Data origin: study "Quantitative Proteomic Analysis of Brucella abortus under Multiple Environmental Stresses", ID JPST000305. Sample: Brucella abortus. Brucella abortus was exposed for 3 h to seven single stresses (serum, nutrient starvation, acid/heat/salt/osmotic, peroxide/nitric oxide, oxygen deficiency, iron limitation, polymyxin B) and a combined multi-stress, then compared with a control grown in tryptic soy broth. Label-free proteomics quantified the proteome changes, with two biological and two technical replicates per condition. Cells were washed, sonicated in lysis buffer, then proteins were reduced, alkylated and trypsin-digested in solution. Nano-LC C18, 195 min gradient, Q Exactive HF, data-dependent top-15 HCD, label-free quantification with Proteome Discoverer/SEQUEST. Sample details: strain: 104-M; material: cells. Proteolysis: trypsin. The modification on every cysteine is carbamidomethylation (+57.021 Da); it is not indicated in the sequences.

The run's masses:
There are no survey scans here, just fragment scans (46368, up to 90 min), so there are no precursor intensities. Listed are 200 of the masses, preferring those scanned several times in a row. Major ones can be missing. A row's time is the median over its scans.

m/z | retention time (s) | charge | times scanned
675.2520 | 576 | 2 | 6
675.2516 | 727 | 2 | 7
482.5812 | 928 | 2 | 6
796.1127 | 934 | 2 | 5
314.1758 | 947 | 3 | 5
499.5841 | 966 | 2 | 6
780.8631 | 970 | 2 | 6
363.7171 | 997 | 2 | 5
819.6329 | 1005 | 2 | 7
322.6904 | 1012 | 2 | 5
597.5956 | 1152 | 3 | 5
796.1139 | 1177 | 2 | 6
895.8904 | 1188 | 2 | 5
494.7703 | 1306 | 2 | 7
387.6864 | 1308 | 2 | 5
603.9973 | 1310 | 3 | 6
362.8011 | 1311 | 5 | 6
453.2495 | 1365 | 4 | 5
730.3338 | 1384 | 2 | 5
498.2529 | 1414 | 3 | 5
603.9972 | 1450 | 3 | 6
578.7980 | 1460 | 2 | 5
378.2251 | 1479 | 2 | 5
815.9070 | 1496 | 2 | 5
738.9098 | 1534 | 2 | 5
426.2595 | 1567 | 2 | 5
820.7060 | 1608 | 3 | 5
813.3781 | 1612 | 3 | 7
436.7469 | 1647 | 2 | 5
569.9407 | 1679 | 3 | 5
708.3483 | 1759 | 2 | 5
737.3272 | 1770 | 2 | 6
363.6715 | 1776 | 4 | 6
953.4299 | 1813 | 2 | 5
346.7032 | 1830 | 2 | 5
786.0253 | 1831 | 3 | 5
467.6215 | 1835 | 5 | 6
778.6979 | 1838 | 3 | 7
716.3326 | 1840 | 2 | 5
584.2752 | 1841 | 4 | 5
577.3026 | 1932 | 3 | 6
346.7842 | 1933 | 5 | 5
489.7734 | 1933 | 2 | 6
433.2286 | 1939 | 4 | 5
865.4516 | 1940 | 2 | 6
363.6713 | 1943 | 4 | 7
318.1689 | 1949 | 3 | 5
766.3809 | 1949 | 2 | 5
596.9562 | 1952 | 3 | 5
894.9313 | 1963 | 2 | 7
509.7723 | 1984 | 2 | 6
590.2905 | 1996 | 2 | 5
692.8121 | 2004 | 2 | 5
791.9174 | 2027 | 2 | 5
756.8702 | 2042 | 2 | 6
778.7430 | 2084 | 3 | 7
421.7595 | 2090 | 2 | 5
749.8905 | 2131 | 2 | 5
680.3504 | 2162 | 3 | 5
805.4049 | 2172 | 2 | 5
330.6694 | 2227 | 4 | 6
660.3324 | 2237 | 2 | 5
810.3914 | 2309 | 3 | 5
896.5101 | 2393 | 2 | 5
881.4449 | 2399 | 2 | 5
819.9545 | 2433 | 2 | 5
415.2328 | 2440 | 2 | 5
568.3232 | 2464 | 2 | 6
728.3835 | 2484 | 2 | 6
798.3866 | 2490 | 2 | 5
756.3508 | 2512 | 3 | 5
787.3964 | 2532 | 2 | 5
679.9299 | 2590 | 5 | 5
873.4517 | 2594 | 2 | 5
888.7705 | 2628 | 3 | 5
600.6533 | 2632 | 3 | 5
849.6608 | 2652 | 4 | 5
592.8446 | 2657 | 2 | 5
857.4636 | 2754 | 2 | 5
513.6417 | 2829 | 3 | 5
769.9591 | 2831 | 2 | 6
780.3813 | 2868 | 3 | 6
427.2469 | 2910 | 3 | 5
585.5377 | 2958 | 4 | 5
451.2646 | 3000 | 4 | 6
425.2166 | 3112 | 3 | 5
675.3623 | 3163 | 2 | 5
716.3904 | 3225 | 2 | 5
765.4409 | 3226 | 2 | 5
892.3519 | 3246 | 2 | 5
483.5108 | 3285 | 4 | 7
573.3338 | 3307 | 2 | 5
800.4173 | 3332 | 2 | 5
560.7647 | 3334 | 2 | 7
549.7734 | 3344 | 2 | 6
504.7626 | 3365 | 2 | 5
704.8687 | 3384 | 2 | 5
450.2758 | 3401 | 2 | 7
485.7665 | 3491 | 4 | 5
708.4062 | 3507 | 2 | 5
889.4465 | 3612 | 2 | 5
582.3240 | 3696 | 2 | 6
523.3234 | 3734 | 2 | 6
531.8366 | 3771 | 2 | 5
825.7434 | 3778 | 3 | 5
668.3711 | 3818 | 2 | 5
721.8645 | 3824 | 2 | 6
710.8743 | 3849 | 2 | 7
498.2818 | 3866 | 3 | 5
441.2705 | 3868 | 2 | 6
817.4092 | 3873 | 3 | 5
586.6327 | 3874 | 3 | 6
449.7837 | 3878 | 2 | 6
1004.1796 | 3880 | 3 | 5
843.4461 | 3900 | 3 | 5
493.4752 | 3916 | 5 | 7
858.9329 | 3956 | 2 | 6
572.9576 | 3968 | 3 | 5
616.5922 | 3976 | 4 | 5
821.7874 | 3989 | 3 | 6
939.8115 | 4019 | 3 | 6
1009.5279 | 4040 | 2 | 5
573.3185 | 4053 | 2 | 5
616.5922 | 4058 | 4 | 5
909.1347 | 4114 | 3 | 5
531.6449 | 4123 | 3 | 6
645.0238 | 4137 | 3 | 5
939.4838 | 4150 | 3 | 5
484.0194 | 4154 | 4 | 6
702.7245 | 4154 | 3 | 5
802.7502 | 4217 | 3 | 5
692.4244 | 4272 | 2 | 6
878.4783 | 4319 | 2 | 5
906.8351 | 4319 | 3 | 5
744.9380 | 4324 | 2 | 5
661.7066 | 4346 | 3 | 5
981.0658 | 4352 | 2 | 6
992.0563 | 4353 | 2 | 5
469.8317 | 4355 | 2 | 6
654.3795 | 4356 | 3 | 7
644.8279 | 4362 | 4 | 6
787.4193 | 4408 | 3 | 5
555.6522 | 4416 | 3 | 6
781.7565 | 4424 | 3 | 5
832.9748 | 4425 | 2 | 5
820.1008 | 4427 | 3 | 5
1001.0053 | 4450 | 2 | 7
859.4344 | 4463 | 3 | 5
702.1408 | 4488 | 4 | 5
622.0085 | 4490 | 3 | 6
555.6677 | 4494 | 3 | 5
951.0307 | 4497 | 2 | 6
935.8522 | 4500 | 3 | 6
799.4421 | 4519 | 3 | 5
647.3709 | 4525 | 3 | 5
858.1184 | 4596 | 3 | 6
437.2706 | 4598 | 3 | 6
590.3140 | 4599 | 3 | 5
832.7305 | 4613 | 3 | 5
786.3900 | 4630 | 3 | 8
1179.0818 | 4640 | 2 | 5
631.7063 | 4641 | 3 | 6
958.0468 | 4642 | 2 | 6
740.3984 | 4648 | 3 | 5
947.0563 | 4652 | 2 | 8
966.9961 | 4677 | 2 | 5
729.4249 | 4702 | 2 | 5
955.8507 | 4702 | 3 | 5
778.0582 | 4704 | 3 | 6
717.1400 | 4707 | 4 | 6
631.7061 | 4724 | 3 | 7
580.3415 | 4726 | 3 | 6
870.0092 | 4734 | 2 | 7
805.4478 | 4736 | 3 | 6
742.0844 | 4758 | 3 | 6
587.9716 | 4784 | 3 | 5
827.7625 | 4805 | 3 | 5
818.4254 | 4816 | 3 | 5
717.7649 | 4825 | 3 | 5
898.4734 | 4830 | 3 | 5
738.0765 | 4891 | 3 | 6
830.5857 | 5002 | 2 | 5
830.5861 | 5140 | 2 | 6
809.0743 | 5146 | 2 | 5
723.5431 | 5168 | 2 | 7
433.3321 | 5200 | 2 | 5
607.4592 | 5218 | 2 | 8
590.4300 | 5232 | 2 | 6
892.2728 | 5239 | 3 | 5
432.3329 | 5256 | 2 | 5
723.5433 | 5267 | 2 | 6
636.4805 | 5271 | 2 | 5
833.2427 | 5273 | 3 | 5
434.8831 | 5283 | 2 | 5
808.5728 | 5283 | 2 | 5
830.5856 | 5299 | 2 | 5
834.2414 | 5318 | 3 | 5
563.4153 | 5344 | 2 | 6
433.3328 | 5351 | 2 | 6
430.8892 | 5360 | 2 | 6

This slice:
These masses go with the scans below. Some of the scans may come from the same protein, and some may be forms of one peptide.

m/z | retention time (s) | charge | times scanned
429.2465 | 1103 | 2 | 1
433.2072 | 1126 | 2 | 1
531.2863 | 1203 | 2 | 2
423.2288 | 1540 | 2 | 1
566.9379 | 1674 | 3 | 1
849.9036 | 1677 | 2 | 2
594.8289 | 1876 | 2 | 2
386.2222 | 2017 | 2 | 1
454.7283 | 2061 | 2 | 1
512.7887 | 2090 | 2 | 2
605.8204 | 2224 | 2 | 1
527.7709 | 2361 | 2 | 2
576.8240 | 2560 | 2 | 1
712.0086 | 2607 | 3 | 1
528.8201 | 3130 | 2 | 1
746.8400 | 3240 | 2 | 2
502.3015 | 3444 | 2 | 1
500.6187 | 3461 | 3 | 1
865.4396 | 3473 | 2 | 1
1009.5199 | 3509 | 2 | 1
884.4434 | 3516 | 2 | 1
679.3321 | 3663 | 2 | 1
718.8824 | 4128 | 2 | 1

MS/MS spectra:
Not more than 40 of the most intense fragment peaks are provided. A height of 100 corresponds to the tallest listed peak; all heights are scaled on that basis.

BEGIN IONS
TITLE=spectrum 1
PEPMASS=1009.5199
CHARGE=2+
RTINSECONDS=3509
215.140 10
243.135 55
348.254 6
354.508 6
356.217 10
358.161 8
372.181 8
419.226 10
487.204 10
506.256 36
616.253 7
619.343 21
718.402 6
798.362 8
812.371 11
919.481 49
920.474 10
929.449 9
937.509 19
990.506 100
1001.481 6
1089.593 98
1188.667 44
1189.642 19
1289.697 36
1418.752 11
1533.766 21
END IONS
Peptide matches:
- LELEDETVVASNVISGSGAK (secure, 99%)
Annotation: 215.14 [a2], 243.14 [b2], 356.22 [b3], 358.16 [LED internal], 419.23 [y5], 487.20 [ELED internal], 506.26 [y6], 619.34 [y7], 718.40 [y8], 812.37 [b7-18], 919.48 [y10], 929.45 [b8], 990.51 [y11], 1089.59 [y12], 1188.67 [y13], 1289.70 [y14], 1418.75 [y15], 1533.77 [y16]

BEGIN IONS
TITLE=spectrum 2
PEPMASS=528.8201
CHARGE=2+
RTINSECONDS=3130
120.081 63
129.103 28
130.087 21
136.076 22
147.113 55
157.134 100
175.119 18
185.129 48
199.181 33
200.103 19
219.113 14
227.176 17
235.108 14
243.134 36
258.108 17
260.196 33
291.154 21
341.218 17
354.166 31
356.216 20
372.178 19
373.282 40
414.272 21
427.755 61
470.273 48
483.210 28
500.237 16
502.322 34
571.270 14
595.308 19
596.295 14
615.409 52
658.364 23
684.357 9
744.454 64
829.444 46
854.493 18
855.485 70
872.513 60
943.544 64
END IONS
Peptide matches:
- LAQELELLK (secure, 99%)
Annotation: 129.10 [y1-18], 130.09 [y1-17], 147.11 [y1], 157.13 [a2], 185.13 [b2], 199.18 [LL-28 internal], 200.10 [AQ internal], 227.18 [LL internal], 243.13 [EL internal], 258.11 [QE internal], 260.20 [y2], 354.17 [ELE-18 internal], 356.22 [LEL internal], 372.18 [ELE internal], 373.28 [y3], 427.76 [y7-18(2+)], 500.24 [QELE internal], 502.32 [y4], 615.41 [y5], 684.36 [b6], 744.45 [y6], 854.49 [y7-18], 855.49 [y7-17], 872.51 [y7], 943.54 [y8]

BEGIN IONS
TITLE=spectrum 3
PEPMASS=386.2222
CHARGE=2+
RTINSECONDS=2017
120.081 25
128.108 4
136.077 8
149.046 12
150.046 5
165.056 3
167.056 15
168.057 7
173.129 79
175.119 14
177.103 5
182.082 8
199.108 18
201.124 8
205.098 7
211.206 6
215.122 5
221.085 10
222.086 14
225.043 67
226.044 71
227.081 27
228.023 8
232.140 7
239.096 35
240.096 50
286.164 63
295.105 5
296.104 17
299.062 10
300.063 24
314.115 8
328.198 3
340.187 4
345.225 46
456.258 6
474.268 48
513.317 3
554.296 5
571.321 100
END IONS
Peptide matches:
- SLPEIGR (secure, 99%)
Annotation: 173.13 [a2], 175.12 [y1], 201.12 [b2], 232.14 [y2], 286.16 [y5(2+)], 328.20 [y3-17], 340.19 [LPE internal], 345.23 [y3], 456.26 [y4-18], 474.27 [y4], 554.30 [y5-17], 571.32 [y5]

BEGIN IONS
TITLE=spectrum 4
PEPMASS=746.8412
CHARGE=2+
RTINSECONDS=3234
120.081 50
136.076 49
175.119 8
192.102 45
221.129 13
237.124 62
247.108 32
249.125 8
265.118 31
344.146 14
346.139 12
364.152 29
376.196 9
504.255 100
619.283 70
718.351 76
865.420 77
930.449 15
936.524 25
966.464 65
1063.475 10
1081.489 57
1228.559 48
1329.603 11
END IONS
Peptide matches:
- YTFDTFVDGASNR (secure, 99%)
Annotation: 120.08 [imm(F)], 136.08 [imm(Y)], 175.12 [y1], 221.13 [TF-28 internal], 237.12 [a2], 247.11 [b2-18], 249.13 [TF internal], 265.12 [b2], 346.14 [TFD-18 internal], 364.15 [TFD internal], 376.20 [y3], 504.26 [y5], 619.28 [y6], 718.35 [y7], 865.42 [y8], 966.46 [y9], 1063.48 [y10-18], 1081.49 [y10], 1228.56 [y11], 1329.60 [y12]

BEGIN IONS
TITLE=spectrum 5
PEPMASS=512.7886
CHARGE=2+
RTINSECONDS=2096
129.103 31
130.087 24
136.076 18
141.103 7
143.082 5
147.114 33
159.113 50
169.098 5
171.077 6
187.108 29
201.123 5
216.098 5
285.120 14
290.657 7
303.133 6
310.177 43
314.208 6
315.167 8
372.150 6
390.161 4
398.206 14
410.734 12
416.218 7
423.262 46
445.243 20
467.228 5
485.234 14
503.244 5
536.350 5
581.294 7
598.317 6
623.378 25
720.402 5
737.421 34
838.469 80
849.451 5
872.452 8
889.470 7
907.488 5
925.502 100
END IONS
Peptide matches:
- VSTNSILYK (secure, 99%)
Annotation: 129.10 [y1-18], 130.09 [y1-17], 136.08 [imm(Y)], 147.11 [y1], 159.11 [a2], 169.10 [b2-18], 187.11 [b2], 201.12 [SI internal], 216.10 [TN internal], 285.12 [STN-18 internal], 303.13 [STN internal], 310.18 [y2], 314.21 [SIL internal], 315.17 [NSI internal], 390.16 [STNS internal], 410.73 [y7-18(2+)], 416.22 [TNSI internal], 423.26 [y3], 536.35 [y4], 623.38 [y5], 737.42 [y6], 838.47 [y7], 907.49 [y8-18], 925.50 [y8]

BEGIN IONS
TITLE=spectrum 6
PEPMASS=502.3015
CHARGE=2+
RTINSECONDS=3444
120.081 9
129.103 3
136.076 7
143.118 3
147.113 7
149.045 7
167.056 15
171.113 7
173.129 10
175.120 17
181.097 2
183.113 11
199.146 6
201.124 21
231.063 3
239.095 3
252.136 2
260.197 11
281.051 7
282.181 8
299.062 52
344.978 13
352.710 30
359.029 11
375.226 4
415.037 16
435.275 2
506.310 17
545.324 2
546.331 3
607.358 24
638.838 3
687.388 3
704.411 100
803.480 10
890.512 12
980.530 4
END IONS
Peptide matches:
- LSVPTAFLR (secure, 99%)
Annotation: 120.08 [imm(F)], 173.13 [a2], 175.12 [y1], 183.11 [b2-18], 201.12 [b2], 282.18 [b3-18], 352.71 [y6(2+)], 435.28 [y3], 506.31 [y4], 607.36 [y5], 687.39 [y6-17], 704.41 [y6], 803.48 [y7], 890.51 [y8]

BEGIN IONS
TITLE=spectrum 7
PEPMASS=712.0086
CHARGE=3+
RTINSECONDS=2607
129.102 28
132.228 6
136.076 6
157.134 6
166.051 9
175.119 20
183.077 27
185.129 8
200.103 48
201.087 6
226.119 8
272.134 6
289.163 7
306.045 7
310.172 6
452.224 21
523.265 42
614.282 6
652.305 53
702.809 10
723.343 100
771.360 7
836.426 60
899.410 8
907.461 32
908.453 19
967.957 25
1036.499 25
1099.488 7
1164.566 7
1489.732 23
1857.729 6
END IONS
Peptide matches:
- AQSDDKPLDQEALAEAYNR (secure, 99%)
Annotation: 136.08 [imm(Y)], 157.13 [AL-28 internal], 175.12 [y1], 183.08 [b2-17], 185.13 [AL internal], 200.10 [b2], 201.09 [EA internal], 272.13 [y2-17], 289.16 [y2], 452.22 [y3], 523.27 [y4], 614.28 [b11(2+)], 652.31 [y5], 723.34 [y6], 836.43 [y7], 907.46 [y8], 967.96 [y17(2+)], 1036.50 [y9], 1164.57 [y10], 1489.73 [y13]

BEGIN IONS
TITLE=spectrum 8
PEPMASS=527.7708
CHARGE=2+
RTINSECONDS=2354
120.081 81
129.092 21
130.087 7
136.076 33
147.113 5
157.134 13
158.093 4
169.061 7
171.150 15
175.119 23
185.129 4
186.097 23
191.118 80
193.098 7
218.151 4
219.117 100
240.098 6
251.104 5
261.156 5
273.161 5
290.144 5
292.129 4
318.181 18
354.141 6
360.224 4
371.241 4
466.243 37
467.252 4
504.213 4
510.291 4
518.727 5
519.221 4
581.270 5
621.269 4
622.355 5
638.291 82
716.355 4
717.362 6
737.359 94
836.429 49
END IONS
Peptide matches:
- AFVVGDYQR (secure, 99%)
Annotation: 120.08 [imm(F)], 136.08 [imm(Y)], 158.09 [y1-17], 175.12 [y1], 191.12 [a2], 292.13 [YQ internal], 318.18 [b3], 466.24 [y3], 581.27 [y4], 621.27 [y5-17], 638.29 [y5], 737.36 [y6], 836.43 [y7]

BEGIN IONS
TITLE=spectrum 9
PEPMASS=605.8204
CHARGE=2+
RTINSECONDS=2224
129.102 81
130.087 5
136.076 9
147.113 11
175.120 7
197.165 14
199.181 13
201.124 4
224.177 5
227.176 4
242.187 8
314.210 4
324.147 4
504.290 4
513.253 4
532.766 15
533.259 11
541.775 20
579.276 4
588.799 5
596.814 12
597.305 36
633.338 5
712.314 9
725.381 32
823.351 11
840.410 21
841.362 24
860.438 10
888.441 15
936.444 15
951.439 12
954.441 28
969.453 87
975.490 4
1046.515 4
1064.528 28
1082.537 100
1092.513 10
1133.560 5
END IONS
Peptide matches:
- KIEDLVGADTK and a sodium ion in place of a proton (+21.982 Da), position not fixed by the fragments (probable, 90%)
Annotation: 129.10 [y1-18], 130.09 [y1-17], 147.11 [y1], 224.18 [b2-18], 242.19 [b2], 532.77 [b10(2+)], 533.26 [y10-17(2+)], 541.78 [y10(2+)], 596.81 [prec-18(2+)], 597.31 [prec-17(2+)], 725.38 [y7], 840.41 [y8], 951.44 [y9-18], 969.45 [y9], 1046.52 [b10-18], 1064.53 [b10], 1082.54 [y10]

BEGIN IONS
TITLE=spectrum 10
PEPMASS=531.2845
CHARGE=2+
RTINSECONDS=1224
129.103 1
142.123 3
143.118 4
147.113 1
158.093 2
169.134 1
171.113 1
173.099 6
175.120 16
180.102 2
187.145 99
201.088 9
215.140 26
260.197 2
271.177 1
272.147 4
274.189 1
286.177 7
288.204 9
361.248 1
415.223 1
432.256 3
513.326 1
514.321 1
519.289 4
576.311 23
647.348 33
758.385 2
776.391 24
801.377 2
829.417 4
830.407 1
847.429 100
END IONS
Peptide matches:
- TIAEAGSSAVR (secure, 99%)
Annotation: 143.12 [AV-28 internal], 158.09 [y1-17], 171.11 [AV internal], 175.12 [y1], 187.15 [a2], 201.09 [AE internal], 215.14 [b2], 274.19 [y2], 286.18 [b3], 415.22 [b4], 432.26 [y4], 519.29 [y5], 576.31 [y6], 647.35 [y7], 758.39 [y8-18], 776.39 [y8], 829.42 [y9-18], 830.41 [y9-17], 847.43 [y9]

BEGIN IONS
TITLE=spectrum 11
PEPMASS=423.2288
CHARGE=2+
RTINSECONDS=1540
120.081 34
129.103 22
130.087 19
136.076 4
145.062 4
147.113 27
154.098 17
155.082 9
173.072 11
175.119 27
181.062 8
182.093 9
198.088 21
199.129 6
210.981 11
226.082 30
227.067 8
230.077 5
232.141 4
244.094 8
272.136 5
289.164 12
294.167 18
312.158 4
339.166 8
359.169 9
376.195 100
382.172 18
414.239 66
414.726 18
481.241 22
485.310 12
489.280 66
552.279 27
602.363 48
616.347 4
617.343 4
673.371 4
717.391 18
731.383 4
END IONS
Peptide matches:
- QDLLSNR (secure, 99%)
Annotation: 175.12 [y1], 226.08 [b2-18], 227.07 [b2-17], 244.09 [b2], 272.14 [y2-17], 289.16 [y2], 339.17 [b3-18], 359.17 [y3-17], 376.20 [y3], 489.28 [y4], 602.36 [y5], 717.39 [y6]

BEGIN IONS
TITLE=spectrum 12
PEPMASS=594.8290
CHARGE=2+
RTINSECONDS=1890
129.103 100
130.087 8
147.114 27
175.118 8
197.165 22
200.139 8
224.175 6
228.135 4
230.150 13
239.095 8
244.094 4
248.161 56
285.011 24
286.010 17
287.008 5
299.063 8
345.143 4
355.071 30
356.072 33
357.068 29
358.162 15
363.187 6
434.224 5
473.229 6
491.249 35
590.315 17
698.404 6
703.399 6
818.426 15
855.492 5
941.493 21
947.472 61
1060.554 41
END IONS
Compared with scan 9, this peptide measures about 21.98 Da lighter. The peaks in common include that scan's y1. Shifted by that mass: that scan's y7 to 703.40, y8 to 818.43, y9 to 947.47, y10 to 1060.55.
Peptide matches:
- KIEDLVGADTK (secure, 99%)
Annotation: 129.10 [y1-18], 130.09 [y1-17], 147.11 [y1], 224.18 [b2-18], 228.14 [VGA internal], 230.15 [y2-18], 244.09 [GAD internal], 248.16 [y2], 345.14 [GADT internal], 358.16 [IED internal], 363.19 [y3], 434.22 [y4], 491.25 [y5], 590.32 [y6], 698.40 [b6], 703.40 [y7], 818.43 [y8], 941.49 [b9], 947.47 [y9], 1060.55 [y10]

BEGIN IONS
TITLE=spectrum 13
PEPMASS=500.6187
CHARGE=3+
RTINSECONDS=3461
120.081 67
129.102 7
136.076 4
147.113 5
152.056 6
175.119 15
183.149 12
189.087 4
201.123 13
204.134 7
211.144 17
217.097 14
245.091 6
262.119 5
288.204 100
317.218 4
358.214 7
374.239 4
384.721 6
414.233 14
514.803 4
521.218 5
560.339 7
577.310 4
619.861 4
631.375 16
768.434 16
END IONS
Peptide matches:
- FNPLFIHASVGLGK (secure, 99%)
Annotation: 120.08 [imm(F)], 129.10 [y1-18], 147.11 [y1], 183.15 [PL-28 internal], 204.13 [y2], 211.14 [PL internal], 245.09 [b2-17], 262.12 [b2], 317.22 [y3], 358.21 [PLF internal], 374.24 [y4], 384.72 [y8(2+)], 514.80 [y10(2+)], 560.34 [y6], 619.86 [y12(2+)], 631.38 [y7], 768.43 [y8]

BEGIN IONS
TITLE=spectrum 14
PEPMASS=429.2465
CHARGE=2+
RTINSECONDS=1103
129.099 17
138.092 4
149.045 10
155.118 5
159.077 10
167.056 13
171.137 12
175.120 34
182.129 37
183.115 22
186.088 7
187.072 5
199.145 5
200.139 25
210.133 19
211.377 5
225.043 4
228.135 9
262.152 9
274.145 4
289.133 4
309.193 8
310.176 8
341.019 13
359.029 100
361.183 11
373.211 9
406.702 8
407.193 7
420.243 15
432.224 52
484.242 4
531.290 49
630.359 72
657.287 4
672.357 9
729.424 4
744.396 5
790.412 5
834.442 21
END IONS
Peptide matches:
- QVVVAADR (secure, 99%)
Annotation: 159.08 [AD-28 internal], 175.12 [y1], 187.07 [AD internal], 199.15 [VV internal], 200.14 [a2], 228.14 [b2], 309.19 [b3-18], 310.18 [b3-17], 361.18 [y3], 420.24 [prec-18(2+)], 432.22 [y4], 531.29 [y5], 630.36 [y6], 729.42 [y7]

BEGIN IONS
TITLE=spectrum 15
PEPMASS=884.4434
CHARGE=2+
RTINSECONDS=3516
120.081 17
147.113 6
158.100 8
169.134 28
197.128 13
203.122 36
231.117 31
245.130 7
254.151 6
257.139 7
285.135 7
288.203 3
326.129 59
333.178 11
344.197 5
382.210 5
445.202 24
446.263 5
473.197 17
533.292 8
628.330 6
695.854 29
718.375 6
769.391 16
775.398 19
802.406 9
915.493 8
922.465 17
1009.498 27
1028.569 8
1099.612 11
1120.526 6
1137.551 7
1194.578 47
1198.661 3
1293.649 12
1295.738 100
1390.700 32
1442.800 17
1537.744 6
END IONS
Peptide matches:
- MVFPVGQSFGGQSLGEK (secure, 99%)
Annotation: 120.08 [imm(F)], 147.11 [y1], 169.13 [PV-28 internal], 197.13 [PV internal], 203.12 [a2], 231.12 [b2], 245.13 [FP internal], 254.15 [PVG internal], 333.18 [y3], 344.20 [VFP internal], 382.21 [PVGQ internal], 446.26 [y4], 533.29 [y5], 695.85 [y14(2+)], 718.38 [y7], 769.39 [y15(2+)], 775.40 [y8], 922.47 [y9], 1009.50 [y10], 1120.53 [y11-17], 1137.55 [y11], 1194.58 [y12], 1293.65 [y13], 1390.70 [y14]
Probably co-isolated: MGHFPVALIGEQAELR (2+, m/z 884.47): 288.20 [y2], 326.13 [b3], 473.20 [b4], 802.41 [y7], 915.49 [y8], 1099.61 [y10], 1295.74 [y12], 1442.80 [y13]

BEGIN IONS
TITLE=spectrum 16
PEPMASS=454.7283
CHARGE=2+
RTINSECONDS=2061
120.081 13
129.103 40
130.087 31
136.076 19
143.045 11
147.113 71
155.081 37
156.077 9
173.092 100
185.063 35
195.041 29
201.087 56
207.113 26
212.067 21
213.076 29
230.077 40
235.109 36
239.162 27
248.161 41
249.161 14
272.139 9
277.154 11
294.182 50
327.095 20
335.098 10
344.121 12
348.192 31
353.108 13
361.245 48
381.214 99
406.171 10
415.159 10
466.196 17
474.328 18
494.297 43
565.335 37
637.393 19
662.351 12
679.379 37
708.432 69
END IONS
Peptide matches:
- DNNALSFK (secure, 99%)
Annotation: 120.08 [imm(F)], 129.10 [y1-18], 130.09 [y1-17], 147.11 [y1], 207.11 [SF-28 internal], 212.07 [b2-18], 230.08 [b2], 235.11 [SF internal], 277.15 [y2-17], 294.18 [y2], 327.10 [b3-17], 344.12 [b3], 348.19 [LSF internal], 381.21 [y3], 415.16 [b4], 494.30 [y4], 565.34 [y5], 662.35 [y6-17], 679.38 [y6]
Probably co-isolated: AEAYILTK (2+, m/z 454.76): 201.09 [b2], 248.16 [y2], 361.25 [y3], 474.33 [y4], 637.39 [y5], 708.43 [y6]

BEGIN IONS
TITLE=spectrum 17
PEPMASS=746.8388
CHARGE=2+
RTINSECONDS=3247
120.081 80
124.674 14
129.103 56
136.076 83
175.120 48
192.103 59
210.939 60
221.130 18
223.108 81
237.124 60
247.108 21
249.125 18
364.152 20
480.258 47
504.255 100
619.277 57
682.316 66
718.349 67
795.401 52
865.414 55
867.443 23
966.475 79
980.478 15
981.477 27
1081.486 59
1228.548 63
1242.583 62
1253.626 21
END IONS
Same precursor as scan 4 and at about the same time. The peaks in common include scan 4's y1, y5, y6, y7, y8, y9, y10 and y11.
Peptide matches:
- YTFDTFVDGASNR (secure, 99%)
Annotation: 120.08 [imm(F)], 136.08 [imm(Y)], 175.12 [y1], 221.13 [TF-28 internal], 237.12 [a2], 247.11 [b2-18], 249.13 [TF internal], 364.15 [TFD internal], 504.26 [y5], 619.28 [y6], 718.35 [y7], 865.41 [y8], 966.48 [y9], 1081.49 [y10], 1228.55 [y11]

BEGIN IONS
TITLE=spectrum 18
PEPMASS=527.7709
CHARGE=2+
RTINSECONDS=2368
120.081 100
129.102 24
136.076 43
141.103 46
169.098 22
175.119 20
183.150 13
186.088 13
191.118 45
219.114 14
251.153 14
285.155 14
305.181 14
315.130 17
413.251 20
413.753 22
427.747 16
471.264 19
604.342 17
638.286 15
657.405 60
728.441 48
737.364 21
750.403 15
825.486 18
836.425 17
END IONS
The same precursor as scan 8 and at about the same time. Recurring here: that scan's y1, y5, y6 and y7.
Peptide matches:
- AFVVGDYQR (secure, 98%)
Annotation: 120.08 [imm(F)], 136.08 [imm(Y)], 175.12 [y1], 191.12 [a2], 219.11 [b2], 638.29 [y5], 737.36 [y6], 836.43 [y7]

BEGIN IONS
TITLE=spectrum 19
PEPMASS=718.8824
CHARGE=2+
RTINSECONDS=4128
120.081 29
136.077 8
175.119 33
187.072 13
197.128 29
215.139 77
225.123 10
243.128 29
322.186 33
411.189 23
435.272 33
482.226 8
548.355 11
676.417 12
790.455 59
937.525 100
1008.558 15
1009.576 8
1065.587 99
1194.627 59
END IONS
Peptide matches:
- ELEGAFNQLLFR (secure, 99%)
Annotation: 120.08 [imm(F)], 175.12 [y1], 187.07 [EG internal], 215.14 [a2], 225.12 [b2-18], 322.19 [y2], 411.19 [b4-18], 435.27 [y3], 482.23 [b5-18], 548.36 [y4], 676.42 [y5], 790.46 [y6], 937.53 [y7], 1008.56 [y8], 1065.59 [y9], 1194.63 [y10]

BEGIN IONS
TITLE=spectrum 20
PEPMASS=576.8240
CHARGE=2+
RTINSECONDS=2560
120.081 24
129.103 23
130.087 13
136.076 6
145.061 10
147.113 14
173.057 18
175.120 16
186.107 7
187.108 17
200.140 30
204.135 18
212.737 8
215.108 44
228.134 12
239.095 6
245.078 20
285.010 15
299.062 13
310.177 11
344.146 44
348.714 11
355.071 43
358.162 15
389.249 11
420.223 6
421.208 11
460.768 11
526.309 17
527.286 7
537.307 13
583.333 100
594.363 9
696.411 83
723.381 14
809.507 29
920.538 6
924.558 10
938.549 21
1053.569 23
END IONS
Peptide matches:
- VDELLGHLTR (secure, 99%)
Annotation: 175.12 [y1], 187.11 [a2], 245.08 [DE internal], 344.15 [b3], 348.71 [y6(2+)], 358.16 [DEL internal], 389.25 [y3], 460.77 [y8-18(2+)], 526.31 [y4], 527.29 [y9(2+)], 583.33 [y5], 696.41 [y6], 809.51 [y7], 920.54 [y8-18], 938.55 [y8], 1053.57 [y9]

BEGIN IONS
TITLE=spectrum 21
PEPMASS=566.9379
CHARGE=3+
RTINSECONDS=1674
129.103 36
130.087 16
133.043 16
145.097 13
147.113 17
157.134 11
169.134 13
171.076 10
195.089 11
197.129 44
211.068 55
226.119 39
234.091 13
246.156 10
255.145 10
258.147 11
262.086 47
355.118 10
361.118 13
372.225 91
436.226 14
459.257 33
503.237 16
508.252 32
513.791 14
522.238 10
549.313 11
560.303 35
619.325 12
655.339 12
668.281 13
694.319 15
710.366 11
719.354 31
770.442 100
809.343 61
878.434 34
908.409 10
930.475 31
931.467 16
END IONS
Peptide matches:
- TCEALGHCPITSPQK (secure, 99%)
Annotation: 129.10 [y1-18], 130.09 [y1-17], 133.04 [imm(C(cam))], 147.11 [y1], 195.09 [GH internal], 226.12 [PQ internal], 234.09 [a2], 258.15 [y2-17], 262.09 [b2], 355.12 [GHC internal], 361.12 [CEA internal], 372.23 [y3], 459.26 [y4], 560.30 [y5], 619.33 [y11(2+)], 770.44 [y7], 930.48 [y8]

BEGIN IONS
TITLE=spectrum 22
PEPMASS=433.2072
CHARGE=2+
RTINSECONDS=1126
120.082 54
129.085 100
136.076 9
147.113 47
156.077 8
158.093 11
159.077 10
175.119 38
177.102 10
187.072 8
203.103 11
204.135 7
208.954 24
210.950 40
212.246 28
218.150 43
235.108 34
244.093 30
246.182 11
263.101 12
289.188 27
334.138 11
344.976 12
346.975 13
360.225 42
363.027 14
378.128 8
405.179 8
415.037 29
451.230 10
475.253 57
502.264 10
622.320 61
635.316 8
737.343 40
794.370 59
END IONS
Peptide matches:
- AGDFDAAAK (secure, 99%)
Annotation: 120.08 [imm(F)], 147.11 [y1], 159.08 [DA-28 internal], 187.07 [DA internal], 218.15 [y2], 235.11 [DF-28 internal], 244.09 [b3], 263.10 [DF internal], 289.19 [y3], 334.14 [FDA internal], 360.23 [y4], 378.13 [DFD internal], 405.18 [FDAA internal], 475.25 [y5], 622.32 [y6], 737.34 [y7], 794.37 [y8]

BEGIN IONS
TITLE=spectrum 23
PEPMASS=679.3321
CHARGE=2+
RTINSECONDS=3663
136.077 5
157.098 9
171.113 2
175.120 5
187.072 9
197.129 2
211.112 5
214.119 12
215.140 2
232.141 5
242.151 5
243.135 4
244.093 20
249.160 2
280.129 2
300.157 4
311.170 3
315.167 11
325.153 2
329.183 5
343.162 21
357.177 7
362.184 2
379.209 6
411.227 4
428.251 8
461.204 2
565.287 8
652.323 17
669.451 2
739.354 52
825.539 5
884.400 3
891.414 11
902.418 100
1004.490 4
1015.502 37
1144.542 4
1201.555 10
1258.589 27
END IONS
Peptide matches:
- VGGEIYSSWFGR (secure, 99%)
Annotation: 136.08 [imm(Y)], 157.10 [b2], 175.12 [y1], 187.07 [GE internal], 214.12 [b3], 215.14 [EI-28 internal], 232.14 [y2], 243.14 [EI internal], 244.09 [GGE internal], 300.16 [GEI internal], 315.17 [a4], 325.15 [b4-18], 343.16 [b4], 357.18 [GGEI internal], 362.18 [y3-17], 379.21 [y3], 565.29 [y4], 652.32 [y5], 739.35 [y6], 884.40 [y7-18], 902.42 [y7], 1015.50 [y8], 1144.54 [y9], 1258.59 [y11]

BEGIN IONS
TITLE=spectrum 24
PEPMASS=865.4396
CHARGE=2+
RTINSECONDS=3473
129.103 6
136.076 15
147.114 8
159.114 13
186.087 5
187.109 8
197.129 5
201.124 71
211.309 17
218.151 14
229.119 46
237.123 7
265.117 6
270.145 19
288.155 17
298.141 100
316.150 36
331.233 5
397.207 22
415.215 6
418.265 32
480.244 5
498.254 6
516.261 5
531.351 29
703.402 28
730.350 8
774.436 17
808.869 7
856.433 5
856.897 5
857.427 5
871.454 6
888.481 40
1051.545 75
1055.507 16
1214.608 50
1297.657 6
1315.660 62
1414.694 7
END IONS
Peptide matches:
- DLSVTYYNAGDISLAK (secure, 99%)
Annotation: 129.10 [y1-18], 136.08 [imm(Y)], 147.11 [y1], 159.11 [SV-28 internal], 186.09 [NA internal], 187.11 [SV internal], 201.12 [a2], 218.15 [y2], 229.12 [b2], 237.12 [TY-28 internal], 265.12 [TY internal], 288.16 [a3], 298.14 [b3-18], 316.15 [b3], 331.23 [y3], 397.21 [b4-18], 415.22 [b4], 418.27 [y4], 498.25 [b5-18], 516.26 [b5], 531.35 [y5], 703.40 [y7], 774.44 [y8], 856.43 [prec-18(2+)], 871.45 [y9-17], 888.48 [y9], 1051.55 [y10], 1214.61 [y11], 1297.66 [y12-18], 1315.66 [y12]

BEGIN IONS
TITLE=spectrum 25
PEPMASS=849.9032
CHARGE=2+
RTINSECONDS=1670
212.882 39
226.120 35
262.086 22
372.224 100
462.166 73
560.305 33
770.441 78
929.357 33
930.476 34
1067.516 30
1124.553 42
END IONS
The same neutral mass as scan 21, at another charge and at about the same time. The peaks in common include scan 21's b2, y3, y5, y7 and y8.
Peptide matches:
- TCEALGHCPITSPQK (secure, 99%)
Annotation: 226.12 [PQ internal], 262.09 [b2], 372.22 [y3], 462.17 [b4], 560.31 [y5], 770.44 [y7], 929.36 [b8], 930.48 [y8], 1124.55 [y10]

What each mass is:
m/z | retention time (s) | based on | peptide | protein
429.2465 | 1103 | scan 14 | QVVVAADR | dnaA
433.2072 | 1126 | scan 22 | AGDFDAAAK | Methyltransferase type 11 domain-containing protein (F8WJR2)
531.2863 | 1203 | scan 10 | TIAEAGSSAVR | dnaA
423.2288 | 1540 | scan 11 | QDLLSNR | dnaA
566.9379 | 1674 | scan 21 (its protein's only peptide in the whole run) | TCEALGHCPITSPQK | Uncharacterized protein (Q577Q0) (rests on one peptide)
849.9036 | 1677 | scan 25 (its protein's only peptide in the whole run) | TCEALGHCPITSPQK | Uncharacterized protein (Q577Q0) (rests on one peptide)
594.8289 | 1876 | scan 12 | KIEDLVGADTK | dnaA
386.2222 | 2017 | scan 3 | SLPEIGR | dnaA
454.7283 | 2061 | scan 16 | DNNALSFK | dnaA
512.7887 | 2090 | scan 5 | VSTNSILYK | C-type lysozyme inhibitor domain-containing protein (Q57ES7)
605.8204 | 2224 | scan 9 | KIEDLVGADTK plus a sodium ion in place of a proton (+21.982 Da), site not determined | dnaA
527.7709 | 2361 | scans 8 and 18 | AFVVGDYQR | Methyltransferase type 11 domain-containing protein (F8WJR2)
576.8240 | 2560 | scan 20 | VDELLGHLTR | dnaA
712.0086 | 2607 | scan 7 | AQSDDKPLDQEALAEAYNR | Methyltransferase type 11 domain-containing protein (F8WJR2)
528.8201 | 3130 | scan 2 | LAQELELLK | dnaA
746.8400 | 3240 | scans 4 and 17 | YTFDTFVDGASNR | dnaA
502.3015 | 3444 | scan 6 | LSVPTAFLR | dnaA
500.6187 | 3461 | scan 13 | FNPLFIHASVGLGK | dnaA
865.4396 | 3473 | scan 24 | DLSVTYYNAGDISLAK | C-type lysozyme inhibitor domain-containing protein (Q57ES7)
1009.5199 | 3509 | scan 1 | LELEDETVVASNVISGSGAK | C-type lysozyme inhibitor domain-containing protein (Q57ES7)
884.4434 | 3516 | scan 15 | MVFPVGQSFGGQSLGEK | dnaA
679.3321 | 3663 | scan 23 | VGGEIYSSWFGR | dnaA
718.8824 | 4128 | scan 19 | ELEGAFNQLLFR | dnaA

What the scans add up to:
- Scans 1, 5 and 24: 3 peptides of C-type lysozyme inhibitor domain-containing protein (BruAb1_0462, Q57ES7). These scans cover residues 38-46 and 51-86 of its 121 residues.
- Scans 2, 3, 4, 6, 9, 10, 11, 12, 13, 14, 15, 16, 17, 19, 20 and 23: 14 peptides of Chromosomal replication initiator protein DnaA (dnaA, Q57G10). These scans cover residues 23-34, 47-55, 115-131, 156-168, 176-200, 238-245, 284-291, 361-372, 384-393, 418-424, 447-453 and 469-488 of its 496 residues.
- Scans 7, 8, 18 and 22: 3 peptides of Methyltransferase type 11 domain-containing protein (BruAb1_1068, F8WJR2). These scans cover residues 2-20, 27-35 and 223-231 of its 276 residues.